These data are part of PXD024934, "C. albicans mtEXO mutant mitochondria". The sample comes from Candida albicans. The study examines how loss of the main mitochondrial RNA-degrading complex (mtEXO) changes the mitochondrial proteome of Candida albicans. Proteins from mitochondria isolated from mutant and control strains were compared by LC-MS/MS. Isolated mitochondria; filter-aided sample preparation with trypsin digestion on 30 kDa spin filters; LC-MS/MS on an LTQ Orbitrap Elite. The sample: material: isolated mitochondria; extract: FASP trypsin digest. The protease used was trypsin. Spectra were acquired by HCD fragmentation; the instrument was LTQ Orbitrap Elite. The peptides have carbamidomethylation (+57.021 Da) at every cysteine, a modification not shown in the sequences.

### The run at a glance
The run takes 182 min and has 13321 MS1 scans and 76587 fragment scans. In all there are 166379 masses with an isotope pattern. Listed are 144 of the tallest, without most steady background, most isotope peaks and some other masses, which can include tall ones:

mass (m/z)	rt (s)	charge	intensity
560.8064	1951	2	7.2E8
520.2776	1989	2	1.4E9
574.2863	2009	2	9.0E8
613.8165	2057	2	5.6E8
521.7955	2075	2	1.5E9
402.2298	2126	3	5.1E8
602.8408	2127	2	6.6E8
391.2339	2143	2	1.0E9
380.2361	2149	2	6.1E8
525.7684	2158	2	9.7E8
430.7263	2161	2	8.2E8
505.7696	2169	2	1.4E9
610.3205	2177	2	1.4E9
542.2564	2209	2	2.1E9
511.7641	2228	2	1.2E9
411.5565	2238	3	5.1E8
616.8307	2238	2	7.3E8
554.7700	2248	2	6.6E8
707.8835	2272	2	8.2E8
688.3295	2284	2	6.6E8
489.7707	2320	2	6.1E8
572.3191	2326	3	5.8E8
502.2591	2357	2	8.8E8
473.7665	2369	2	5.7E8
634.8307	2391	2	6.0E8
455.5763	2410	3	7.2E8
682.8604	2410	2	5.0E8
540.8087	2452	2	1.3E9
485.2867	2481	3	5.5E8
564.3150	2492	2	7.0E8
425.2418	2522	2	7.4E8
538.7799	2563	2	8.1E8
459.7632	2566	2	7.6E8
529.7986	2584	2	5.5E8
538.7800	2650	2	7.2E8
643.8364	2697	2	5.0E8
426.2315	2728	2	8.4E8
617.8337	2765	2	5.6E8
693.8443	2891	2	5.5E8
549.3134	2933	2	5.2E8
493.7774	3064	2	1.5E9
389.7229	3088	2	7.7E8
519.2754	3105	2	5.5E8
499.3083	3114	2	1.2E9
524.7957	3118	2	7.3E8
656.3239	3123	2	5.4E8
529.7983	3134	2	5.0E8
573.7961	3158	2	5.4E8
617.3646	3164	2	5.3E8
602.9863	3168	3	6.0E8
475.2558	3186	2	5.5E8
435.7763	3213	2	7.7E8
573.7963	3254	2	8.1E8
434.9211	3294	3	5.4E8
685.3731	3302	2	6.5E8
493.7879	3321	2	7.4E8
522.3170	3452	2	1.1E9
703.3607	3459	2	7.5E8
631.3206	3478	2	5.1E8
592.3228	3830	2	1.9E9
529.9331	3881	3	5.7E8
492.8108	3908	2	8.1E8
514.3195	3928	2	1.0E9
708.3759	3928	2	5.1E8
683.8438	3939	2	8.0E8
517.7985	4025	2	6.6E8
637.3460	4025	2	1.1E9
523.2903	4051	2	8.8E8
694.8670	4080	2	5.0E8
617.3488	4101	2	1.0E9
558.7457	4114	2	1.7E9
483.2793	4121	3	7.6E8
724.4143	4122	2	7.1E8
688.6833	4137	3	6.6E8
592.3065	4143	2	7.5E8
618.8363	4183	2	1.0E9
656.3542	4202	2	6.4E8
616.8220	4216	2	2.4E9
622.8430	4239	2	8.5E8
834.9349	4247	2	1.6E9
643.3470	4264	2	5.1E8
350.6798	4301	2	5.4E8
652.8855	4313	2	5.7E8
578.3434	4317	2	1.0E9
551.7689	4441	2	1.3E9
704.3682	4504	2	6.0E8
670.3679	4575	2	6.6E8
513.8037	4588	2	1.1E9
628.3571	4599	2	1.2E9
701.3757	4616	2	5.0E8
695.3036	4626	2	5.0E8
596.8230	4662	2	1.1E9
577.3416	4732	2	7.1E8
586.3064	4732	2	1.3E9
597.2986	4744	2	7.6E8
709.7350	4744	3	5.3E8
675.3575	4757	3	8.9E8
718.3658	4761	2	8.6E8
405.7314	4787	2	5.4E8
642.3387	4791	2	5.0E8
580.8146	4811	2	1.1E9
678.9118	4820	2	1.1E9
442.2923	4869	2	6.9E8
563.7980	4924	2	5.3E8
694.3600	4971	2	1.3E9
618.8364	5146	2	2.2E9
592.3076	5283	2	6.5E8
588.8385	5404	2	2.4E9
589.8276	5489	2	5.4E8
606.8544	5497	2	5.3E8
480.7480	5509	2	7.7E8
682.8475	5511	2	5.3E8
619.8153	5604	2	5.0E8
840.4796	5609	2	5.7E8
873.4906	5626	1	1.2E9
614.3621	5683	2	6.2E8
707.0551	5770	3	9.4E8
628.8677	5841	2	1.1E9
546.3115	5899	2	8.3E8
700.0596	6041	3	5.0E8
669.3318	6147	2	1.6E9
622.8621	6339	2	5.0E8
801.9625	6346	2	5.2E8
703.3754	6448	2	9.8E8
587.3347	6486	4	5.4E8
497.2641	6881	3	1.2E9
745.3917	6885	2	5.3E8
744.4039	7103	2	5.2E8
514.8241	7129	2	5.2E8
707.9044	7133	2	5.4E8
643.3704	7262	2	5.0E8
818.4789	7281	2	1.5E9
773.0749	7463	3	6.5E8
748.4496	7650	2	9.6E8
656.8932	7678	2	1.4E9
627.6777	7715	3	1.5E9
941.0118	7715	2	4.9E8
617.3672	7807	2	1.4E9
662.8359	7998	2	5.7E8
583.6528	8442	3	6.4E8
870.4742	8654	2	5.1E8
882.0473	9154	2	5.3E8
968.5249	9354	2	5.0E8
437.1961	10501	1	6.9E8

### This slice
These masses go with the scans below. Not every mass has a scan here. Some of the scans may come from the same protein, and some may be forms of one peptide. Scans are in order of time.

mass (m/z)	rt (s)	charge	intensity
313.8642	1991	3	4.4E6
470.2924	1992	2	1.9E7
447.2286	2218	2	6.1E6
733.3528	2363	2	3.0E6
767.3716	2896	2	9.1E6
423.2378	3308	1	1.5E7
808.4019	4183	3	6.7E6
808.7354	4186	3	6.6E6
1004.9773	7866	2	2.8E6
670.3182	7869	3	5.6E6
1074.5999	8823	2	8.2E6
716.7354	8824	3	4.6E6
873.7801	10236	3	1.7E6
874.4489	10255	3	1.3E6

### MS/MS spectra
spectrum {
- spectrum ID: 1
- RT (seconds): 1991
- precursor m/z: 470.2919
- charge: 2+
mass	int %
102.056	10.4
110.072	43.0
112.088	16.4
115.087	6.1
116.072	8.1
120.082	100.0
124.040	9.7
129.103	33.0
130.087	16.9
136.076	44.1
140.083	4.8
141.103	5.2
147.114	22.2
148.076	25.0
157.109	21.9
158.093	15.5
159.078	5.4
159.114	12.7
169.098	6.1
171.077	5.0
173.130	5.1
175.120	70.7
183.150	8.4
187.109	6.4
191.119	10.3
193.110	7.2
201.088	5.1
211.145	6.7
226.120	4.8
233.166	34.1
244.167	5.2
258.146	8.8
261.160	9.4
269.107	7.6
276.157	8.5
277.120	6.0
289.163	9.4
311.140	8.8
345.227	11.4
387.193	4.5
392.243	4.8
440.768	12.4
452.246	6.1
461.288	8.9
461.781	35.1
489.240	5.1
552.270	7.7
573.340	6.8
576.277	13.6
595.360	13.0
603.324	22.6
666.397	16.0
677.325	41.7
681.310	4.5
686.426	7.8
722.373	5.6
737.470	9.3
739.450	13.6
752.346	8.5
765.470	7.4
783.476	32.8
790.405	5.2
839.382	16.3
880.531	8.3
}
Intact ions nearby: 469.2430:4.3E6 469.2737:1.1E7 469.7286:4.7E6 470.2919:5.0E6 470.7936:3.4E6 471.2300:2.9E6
Interpretation: RPLVEAVR
Confidence: very high, 99%
Matched peaks: {"y1": 175.120, "prec-NH3^2": 461.781, "y7": 783.476, "y1-H2O": 157.109, "Imm-R-NH3": 112.088, "b6": 666.397, "y1-NH3": 158.093, "b5": 595.360, "y3": 345.227, "Imm-E": 102.056, "a7": 737.470, "prec-H2O^2": 461.288, "y6": 686.426, "b7": 765.470, "y5": 573.340, "y7^2": 392.243}
Probable co-eluting peptide: VSAEFEEK, 2+, precursor 469.73. Ions: y1 147.114, b2 187.109, b3 258.146, y2 276.157, b4 387.193, y4 552.270, y5 681.310, y6 752.346, y7 839.382

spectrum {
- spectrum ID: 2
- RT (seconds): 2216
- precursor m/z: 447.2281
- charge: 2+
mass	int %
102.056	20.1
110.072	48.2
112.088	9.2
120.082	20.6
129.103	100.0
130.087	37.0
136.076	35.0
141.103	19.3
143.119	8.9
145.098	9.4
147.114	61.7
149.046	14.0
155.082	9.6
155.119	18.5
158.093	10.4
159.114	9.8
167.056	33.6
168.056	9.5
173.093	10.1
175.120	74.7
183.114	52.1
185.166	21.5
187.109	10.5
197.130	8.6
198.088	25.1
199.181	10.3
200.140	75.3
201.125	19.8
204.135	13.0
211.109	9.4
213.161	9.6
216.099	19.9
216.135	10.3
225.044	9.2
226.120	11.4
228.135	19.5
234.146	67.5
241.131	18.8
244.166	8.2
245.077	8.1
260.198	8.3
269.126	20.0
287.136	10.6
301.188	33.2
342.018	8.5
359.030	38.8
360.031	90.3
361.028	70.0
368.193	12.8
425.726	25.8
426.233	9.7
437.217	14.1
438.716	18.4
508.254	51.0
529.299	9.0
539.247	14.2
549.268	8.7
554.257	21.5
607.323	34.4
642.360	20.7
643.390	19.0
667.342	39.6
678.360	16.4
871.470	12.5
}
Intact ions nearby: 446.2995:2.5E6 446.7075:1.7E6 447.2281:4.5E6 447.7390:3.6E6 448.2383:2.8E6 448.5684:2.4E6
Interpretation: GGTAVAFDR
Confidence: high, 90%
Matched peaks: {"y1": 175.120, "y4": 508.254, "y5": 607.323, "b3-H2O": 198.088, "Imm-F": 120.082, "b4-H2O": 269.126, "b3": 216.099, "prec-NH3^2": 438.716, "y6": 678.360, "y3": 437.217, "b5-H2O": 368.193, "b4": 287.136, "y1-NH3": 158.093, "Imm-R-NH3": 112.088}

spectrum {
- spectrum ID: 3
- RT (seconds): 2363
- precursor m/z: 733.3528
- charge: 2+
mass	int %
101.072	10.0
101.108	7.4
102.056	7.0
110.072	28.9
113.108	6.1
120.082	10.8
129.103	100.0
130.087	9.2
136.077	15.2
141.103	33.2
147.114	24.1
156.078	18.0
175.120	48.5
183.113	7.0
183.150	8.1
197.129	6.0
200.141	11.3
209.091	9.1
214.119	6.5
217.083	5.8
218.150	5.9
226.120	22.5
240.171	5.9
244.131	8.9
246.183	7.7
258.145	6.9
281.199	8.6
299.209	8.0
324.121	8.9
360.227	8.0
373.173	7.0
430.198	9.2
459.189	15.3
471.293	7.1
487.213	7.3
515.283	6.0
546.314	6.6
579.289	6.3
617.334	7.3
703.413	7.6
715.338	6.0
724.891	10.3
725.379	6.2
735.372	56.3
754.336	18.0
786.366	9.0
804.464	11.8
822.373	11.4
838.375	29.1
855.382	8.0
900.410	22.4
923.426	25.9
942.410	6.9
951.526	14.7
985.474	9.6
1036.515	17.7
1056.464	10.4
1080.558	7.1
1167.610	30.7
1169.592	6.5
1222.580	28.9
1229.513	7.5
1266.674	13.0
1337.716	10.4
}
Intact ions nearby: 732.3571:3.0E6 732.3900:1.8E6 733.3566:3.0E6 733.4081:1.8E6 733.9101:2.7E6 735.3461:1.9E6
Interpretation: DKGEITNEQFER
Confidence: very high, 98%
Matched peaks: {"y1": 175.120, "y10": 1222.580, "y7": 923.426, "b2-H2O": 226.120, "y8": 1036.515, "y6": 822.373, "Imm-F": 120.082, "Imm-Q": 101.072, "b4": 430.198, "b2": 244.131, "Imm-K": 101.108, "Imm-E": 102.056, "y4": 579.289}
Probable co-eluting peptide: KAVSEFTSEAIKR, 2+, precursor 733.41. Ions: b2 200.141, b3 299.209, b5 515.283, y6 703.413, y7 804.464, y8 951.526, y10 1167.610, y11 1266.674, y12 1337.716

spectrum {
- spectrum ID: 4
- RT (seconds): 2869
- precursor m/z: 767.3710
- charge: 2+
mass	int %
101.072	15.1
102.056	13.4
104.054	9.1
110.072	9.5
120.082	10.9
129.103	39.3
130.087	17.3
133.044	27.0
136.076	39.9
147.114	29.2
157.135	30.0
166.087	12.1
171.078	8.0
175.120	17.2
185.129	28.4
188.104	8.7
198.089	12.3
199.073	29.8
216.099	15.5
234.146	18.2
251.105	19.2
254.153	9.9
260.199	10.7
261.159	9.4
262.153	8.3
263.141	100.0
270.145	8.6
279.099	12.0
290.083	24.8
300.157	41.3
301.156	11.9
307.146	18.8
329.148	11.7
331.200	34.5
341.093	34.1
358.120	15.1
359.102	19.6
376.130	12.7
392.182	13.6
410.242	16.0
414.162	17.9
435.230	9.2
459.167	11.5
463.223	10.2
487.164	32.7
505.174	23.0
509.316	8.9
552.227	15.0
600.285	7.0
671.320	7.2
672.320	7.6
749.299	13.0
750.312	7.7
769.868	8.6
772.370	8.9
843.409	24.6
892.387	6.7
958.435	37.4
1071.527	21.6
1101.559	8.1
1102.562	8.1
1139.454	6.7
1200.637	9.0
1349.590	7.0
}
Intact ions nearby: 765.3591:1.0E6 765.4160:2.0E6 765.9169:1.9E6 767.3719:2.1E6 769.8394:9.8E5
Interpretation: AIDYIDATANSHSR
Confidence: very high, 99%
Matched peaks: {"b3": 300.157, "Imm-Y": 136.076, "y9": 958.435, "a2": 157.135, "b2": 185.129, "y8": 843.409, "y10": 1071.527, "y1": 175.120, "internal IDY": 392.182, "b4": 463.223, "Imm-H": 110.072, "y7": 772.370, "y2": 262.153, "y6": 671.320, "y5": 600.285, "y12": 1349.590}

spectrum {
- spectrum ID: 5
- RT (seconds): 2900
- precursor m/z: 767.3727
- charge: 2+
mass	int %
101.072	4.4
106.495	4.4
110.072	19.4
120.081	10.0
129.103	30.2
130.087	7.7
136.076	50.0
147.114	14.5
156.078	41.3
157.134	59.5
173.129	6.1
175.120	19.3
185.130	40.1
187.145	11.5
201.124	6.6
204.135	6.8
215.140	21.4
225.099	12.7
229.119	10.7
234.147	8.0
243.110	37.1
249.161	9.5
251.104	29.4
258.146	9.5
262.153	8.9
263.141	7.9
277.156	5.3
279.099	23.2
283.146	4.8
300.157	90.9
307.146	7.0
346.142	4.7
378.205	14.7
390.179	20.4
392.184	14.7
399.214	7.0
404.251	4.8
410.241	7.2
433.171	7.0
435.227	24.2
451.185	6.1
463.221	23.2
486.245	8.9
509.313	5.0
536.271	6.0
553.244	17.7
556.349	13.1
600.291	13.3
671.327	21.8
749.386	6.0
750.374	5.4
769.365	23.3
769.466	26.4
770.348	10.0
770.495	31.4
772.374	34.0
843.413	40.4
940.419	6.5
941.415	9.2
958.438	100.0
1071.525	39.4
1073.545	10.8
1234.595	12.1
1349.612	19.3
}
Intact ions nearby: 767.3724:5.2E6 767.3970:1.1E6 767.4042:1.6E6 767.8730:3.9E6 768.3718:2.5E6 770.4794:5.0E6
Same precursor as scan 4. Recurring here: scan 4's y2, y5, y6, y7, y8, y9, y10 and y12.
Interpretation: AIDYIDATANSHSR
Confidence: very high, 99%
Matched peaks: {"y9": 958.438, "b3": 300.157, "a2": 157.134, "Imm-Y": 136.076, "y8": 843.413, "b2": 185.130, "y10": 1071.525, "y7": 772.374, "internal DY-CO": 251.104, "a4": 435.227, "internal DY": 279.099, "b4": 463.221, "y6": 671.327, "Imm-H": 110.072, "y12": 1349.612, "y1": 175.120, "internal IDY": 392.184, "y5": 600.291, "internal SH": 225.099, "y11": 1234.595, "internal ID": 229.119, "internal YI-CO": 249.161, "y9-NH3": 941.415, "y2": 262.153, "y4": 486.245, "y3": 399.214, "internal ID-CO": 201.124, "y10^2": 536.271, "internal YI": 277.156}

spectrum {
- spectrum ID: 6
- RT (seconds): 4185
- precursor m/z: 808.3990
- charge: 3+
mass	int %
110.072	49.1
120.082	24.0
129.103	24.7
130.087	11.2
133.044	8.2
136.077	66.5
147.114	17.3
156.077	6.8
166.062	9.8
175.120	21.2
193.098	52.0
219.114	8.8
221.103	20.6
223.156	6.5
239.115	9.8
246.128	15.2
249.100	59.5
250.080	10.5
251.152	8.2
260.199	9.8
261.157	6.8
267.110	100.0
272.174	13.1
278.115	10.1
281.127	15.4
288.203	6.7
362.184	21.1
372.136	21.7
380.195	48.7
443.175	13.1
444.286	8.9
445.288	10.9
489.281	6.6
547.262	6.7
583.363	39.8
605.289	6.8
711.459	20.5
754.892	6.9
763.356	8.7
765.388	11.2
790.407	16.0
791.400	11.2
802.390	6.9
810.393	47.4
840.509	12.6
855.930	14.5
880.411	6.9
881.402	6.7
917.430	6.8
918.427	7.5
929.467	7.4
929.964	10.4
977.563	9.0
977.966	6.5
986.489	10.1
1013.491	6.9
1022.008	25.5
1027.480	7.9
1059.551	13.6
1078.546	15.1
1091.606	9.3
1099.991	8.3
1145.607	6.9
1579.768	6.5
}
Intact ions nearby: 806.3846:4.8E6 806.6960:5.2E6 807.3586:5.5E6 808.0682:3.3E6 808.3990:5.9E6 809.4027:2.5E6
Interpretation: EHLANFMAMNTANHEKPTLPR at M+1
Confidence: very high, 99%
Matched peaks: {"b2": 267.110, "b2-H2O": 249.100, "Imm-H": 110.072, "b3": 380.195, "y5": 583.363, "y18^2": 1022.008, "Imm-F": 120.082, "y1": 175.120, "b3-H2O": 362.184, "y6": 711.459, "y14^2": 790.407, "y19^2": 1078.546, "y15^2": 855.930, "y2": 272.174, "y7": 840.509, "y16^2 isotope": 929.964, "y17^2": 986.489, "a2": 239.115, "y9": 1091.606, "y8": 977.563, "internal HL": 251.152, "y16^2": 929.467, "y10-NH3": 1145.607, "y13^2": 754.892, "y18-NH3^2": 1013.491, "prec-NH3^3": 802.390, "b5-H2O": 547.262, "y8^2": 489.281, "internal HL-CO": 223.156, "y17-NH3^2": 977.966}

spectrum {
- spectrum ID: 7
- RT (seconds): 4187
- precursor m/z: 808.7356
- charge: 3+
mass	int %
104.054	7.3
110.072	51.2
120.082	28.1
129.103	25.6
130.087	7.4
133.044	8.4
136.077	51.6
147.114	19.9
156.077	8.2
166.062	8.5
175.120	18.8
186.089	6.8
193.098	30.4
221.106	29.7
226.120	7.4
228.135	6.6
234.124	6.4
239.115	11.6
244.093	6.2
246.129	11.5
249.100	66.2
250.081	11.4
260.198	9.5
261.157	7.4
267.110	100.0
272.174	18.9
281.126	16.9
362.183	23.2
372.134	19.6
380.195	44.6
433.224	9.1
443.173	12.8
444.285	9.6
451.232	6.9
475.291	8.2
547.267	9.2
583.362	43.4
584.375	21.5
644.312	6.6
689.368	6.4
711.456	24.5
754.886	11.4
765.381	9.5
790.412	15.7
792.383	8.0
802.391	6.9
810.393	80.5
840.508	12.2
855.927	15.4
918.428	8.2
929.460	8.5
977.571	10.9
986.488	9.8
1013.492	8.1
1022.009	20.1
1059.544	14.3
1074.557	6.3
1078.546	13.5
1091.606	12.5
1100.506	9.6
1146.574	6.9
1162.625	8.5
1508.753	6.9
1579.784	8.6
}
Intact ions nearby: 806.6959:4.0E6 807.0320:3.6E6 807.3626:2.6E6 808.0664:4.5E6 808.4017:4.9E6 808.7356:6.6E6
Interpretation: EHLANFMAMNTANHEKPTLPR at M+2
Confidence: very high, 99%
Matched peaks: {"b2": 267.110, "b2-H2O": 249.100, "Imm-H": 110.072, "b3": 380.195, "y5": 583.362, "Imm-F": 120.082, "y6": 711.456, "b3-H2O": 362.183, "y18^2": 1022.009, "y2": 272.174, "y1": 175.120, "y14^2": 790.412, "y15^2": 855.927, "y19^2": 1078.546, "y9": 1091.606, "y7": 840.508, "a2": 239.115, "y13^2": 754.886, "y8": 977.571, "y17^2": 986.488, "b5-H2O": 547.267, "b4-H2O": 433.224, "y14": 1579.784, "y10": 1162.625, "y16^2": 929.460, "y18-NH3^2": 1013.492, "b4^2": 226.120, "Imm-M": 104.054, "b4": 451.232, "y13": 1508.753, "prec-NH3^3": 802.391, "internal AN": 186.089, "y12^2": 689.368, "y9-NH3": 1074.557}

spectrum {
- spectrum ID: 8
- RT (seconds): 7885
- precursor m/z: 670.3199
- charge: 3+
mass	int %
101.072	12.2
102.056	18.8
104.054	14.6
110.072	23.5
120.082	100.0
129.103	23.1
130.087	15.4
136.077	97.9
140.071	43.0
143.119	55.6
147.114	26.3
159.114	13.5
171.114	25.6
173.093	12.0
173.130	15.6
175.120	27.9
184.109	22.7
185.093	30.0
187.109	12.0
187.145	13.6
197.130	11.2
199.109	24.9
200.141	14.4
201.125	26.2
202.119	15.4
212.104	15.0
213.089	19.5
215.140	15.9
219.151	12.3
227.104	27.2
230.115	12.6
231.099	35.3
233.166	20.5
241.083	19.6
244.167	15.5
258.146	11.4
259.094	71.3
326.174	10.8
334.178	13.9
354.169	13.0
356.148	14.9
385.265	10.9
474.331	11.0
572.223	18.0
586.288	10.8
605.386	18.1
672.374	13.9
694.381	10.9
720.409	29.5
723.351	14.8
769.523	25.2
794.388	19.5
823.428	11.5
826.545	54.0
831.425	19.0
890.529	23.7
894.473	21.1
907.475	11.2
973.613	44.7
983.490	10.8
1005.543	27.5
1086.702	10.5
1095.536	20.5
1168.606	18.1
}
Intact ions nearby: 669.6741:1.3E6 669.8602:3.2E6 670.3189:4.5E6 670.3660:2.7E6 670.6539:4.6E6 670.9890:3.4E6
Interpretation: QTPEETDIGMIAHYFEK
Confidence: high, 90%
Matched peaks: {"Imm-F": 120.082, "Imm-Y": 136.077, "y1": 147.114, "Imm-H": 110.072, "y1-H2O": 129.103, "y9": 1095.536, "y6": 794.388, "b2-NH3": 213.089, "Imm-E": 102.056, "internal PEETD": 572.223, "a2": 202.119, "y1-NH3": 130.087, "b2-H2O": 212.104, "internal PEE": 356.148, "y5": 723.351, "Imm-M": 104.054, "b2": 230.115, "a1": 101.072, "y2-H2O": 258.146, "y7": 907.475, "y4": 586.288}

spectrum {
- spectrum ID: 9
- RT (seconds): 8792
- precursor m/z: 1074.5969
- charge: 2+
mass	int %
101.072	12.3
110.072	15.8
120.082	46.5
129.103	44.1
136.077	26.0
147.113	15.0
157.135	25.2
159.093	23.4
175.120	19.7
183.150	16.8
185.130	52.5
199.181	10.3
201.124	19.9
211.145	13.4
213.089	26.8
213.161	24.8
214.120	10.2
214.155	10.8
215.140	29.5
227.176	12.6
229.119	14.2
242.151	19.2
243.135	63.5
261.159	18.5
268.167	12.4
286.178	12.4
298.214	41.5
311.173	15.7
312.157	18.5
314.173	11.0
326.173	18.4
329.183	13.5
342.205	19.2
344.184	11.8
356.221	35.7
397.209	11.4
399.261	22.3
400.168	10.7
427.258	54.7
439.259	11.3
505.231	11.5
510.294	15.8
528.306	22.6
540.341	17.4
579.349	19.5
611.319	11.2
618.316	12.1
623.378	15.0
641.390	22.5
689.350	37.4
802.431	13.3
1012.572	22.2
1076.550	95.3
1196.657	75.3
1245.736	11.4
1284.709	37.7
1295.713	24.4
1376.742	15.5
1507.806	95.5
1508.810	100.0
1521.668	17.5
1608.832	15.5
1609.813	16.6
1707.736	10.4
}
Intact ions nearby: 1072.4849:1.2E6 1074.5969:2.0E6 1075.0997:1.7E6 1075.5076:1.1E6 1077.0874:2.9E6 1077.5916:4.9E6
Interpretation: AILELTPDVPSPLIAIDENK
Confidence: very high, 99%
Matched peaks: {"y14 isotope": 1508.810, "y14": 1507.806, "y11": 1196.657, "b4": 427.258, "b2": 185.130, "y1-H2O": 129.103, "b3": 298.214, "y6": 689.350, "internal ILE": 356.221, "a2": 157.135, "b6": 641.390, "a4": 399.261, "y9": 1012.572, "internal PSPLIA": 579.349, "internal PDV": 312.157, "y2": 261.159, "internal ELT-H2O": 326.173, "b5": 540.341, "y1": 147.113, "b6-H2O": 623.378, "y7": 802.431, "y5": 618.316, "internal ELT": 344.184, "y4": 505.231}

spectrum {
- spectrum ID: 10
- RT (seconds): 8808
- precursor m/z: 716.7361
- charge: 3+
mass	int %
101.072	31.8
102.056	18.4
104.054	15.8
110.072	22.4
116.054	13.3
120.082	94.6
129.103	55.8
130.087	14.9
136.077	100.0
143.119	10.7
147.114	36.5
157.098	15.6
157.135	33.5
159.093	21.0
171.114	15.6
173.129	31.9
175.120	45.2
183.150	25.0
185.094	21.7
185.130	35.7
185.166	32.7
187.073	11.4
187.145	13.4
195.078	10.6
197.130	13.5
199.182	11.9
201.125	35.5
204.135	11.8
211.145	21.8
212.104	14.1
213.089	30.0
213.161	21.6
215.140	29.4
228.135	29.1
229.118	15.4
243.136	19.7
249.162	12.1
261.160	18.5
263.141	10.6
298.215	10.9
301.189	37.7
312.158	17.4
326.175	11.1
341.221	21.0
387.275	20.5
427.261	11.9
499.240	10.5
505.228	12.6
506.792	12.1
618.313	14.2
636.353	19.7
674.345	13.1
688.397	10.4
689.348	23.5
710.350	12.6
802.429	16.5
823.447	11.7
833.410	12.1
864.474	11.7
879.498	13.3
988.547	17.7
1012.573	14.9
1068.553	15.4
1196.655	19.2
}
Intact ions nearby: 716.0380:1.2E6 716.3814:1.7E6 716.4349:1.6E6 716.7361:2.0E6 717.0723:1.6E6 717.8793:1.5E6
Same neutral mass as scan 9, in a different charge state and at about the same time. Shared peaks include that scan's y1, y2, y4, y5, y6, y7, y9 and y11.
Interpretation: AILELTPDVPSPLIAIDENK
Confidence: very high, 99%
Matched peaks: {"y1-H2O": 129.103, "y1": 147.114, "b2": 185.130, "a2": 157.135, "y6": 689.348, "y11": 1196.655, "y2": 261.160, "Imm-E": 102.056, "y7": 802.429, "y1-NH3": 130.087, "y9": 1012.573, "y5": 618.313, "y4": 505.228, "y9^2": 506.792, "b4": 427.261, "b3": 298.215}

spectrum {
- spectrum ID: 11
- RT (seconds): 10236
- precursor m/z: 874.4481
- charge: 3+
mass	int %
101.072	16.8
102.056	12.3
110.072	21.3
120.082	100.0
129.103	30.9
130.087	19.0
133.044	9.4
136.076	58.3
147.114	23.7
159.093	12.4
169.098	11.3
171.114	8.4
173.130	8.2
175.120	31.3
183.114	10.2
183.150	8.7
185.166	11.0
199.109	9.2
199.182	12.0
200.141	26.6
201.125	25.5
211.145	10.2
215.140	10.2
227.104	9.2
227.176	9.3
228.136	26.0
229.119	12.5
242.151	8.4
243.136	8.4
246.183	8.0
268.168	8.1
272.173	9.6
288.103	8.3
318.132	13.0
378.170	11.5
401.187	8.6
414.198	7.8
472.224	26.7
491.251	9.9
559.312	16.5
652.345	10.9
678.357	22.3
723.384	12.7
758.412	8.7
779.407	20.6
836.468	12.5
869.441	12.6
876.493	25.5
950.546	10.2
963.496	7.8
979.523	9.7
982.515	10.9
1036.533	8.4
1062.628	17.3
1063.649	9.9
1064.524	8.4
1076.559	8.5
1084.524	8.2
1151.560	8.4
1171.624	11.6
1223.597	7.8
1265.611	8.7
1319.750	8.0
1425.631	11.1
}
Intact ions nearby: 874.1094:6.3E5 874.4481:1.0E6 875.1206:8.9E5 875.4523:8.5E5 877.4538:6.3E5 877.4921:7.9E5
Interpretation: NLIDAGIDGLIVCGGDGSLTGADLFR at M+2
Confidence: high, 90%
Matched peaks: {"Imm-F": 120.082, "y1": 175.120, "a2": 200.141, "b2": 228.136, "y6": 678.357, "y7": 779.407, "b9": 869.441, "y14": 1425.631, "b10": 982.515, "y9": 979.523, "Imm-C(cam)": 133.044, "y13": 1265.611, "y11": 1151.560, "internal AGI": 242.151, "y10": 1036.533}

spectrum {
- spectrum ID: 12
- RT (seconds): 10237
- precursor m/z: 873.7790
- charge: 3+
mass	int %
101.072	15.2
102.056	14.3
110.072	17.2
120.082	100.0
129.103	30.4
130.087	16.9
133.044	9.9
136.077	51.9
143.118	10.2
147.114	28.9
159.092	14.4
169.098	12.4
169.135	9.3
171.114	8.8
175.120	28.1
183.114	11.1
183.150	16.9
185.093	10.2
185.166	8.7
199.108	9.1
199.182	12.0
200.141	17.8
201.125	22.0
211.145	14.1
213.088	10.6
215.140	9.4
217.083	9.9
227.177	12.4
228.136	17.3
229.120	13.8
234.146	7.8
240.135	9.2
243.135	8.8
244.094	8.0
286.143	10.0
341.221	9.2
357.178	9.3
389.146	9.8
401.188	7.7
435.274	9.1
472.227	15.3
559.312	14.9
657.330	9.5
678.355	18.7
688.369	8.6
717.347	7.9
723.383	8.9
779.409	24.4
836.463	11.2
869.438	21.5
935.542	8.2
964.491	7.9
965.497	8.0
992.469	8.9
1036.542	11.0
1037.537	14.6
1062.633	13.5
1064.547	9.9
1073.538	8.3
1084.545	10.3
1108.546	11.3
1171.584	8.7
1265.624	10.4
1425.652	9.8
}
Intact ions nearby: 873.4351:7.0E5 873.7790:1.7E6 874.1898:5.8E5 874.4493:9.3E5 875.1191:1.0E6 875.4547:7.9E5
Interpretation: NLIDAGIDGLIVCGGDGSLTGADLFR
Confidence: high, 90%
Matched peaks: {"Imm-F": 120.082, "y1": 175.120, "y7": 779.409, "b9": 869.438, "y6": 678.355, "a2": 200.141, "b2": 228.136, "y10": 1036.542, "y13": 1265.624, "internal GID": 286.143, "Imm-C(cam)": 133.044, "y14": 1425.652, "internal IDAG": 357.178, "b3": 341.221, "y3": 435.274, "y22-H2O^2": 1073.538, "b10-NH3": 965.497, "internal DAG": 244.094}

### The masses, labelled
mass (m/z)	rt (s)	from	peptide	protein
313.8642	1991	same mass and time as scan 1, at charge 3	RPLVEAVR	PFK2
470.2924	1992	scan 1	RPLVEAVR	PFK2
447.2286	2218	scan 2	GGTAVAFDR	PFK2 (or a close relative)
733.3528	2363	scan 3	DKGEITNEQFER	PFK2
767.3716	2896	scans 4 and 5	AIDYIDATANSHSR	PFK2
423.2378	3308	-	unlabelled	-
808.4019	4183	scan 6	EHLANFMAMNTANHEKPTLPR at M+1	PFK2
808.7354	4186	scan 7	EHLANFMAMNTANHEKPTLPR at M+2	PFK2
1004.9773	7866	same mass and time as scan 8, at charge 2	QTPEETDIGMIAHYFEK	PFK2
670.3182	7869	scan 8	QTPEETDIGMIAHYFEK	PFK2
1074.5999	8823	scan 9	AILELTPDVPSPLIAIDENK	PFK2
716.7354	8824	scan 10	AILELTPDVPSPLIAIDENK	PFK2
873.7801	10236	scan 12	NLIDAGIDGLIVCGGDGSLTGADLFR	PFK2
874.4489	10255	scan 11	NLIDAGIDGLIVCGGDGSLTGADLFR at M+2	PFK2

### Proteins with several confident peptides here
- Scans 1, 2, 3, 4, 5, 6, 7, 8, 9, 10, 11 and 12: 8 peptides of ATP-dependent 6-phosphofructokinase subunit beta (PFK2, O94200). These scans cover residues 272-297, 309-320, 356-369, 471-479, 492-511, 515-522, 549-569 and 645-661 of its 946 residues. 1 of the peptides could also come from a close relative.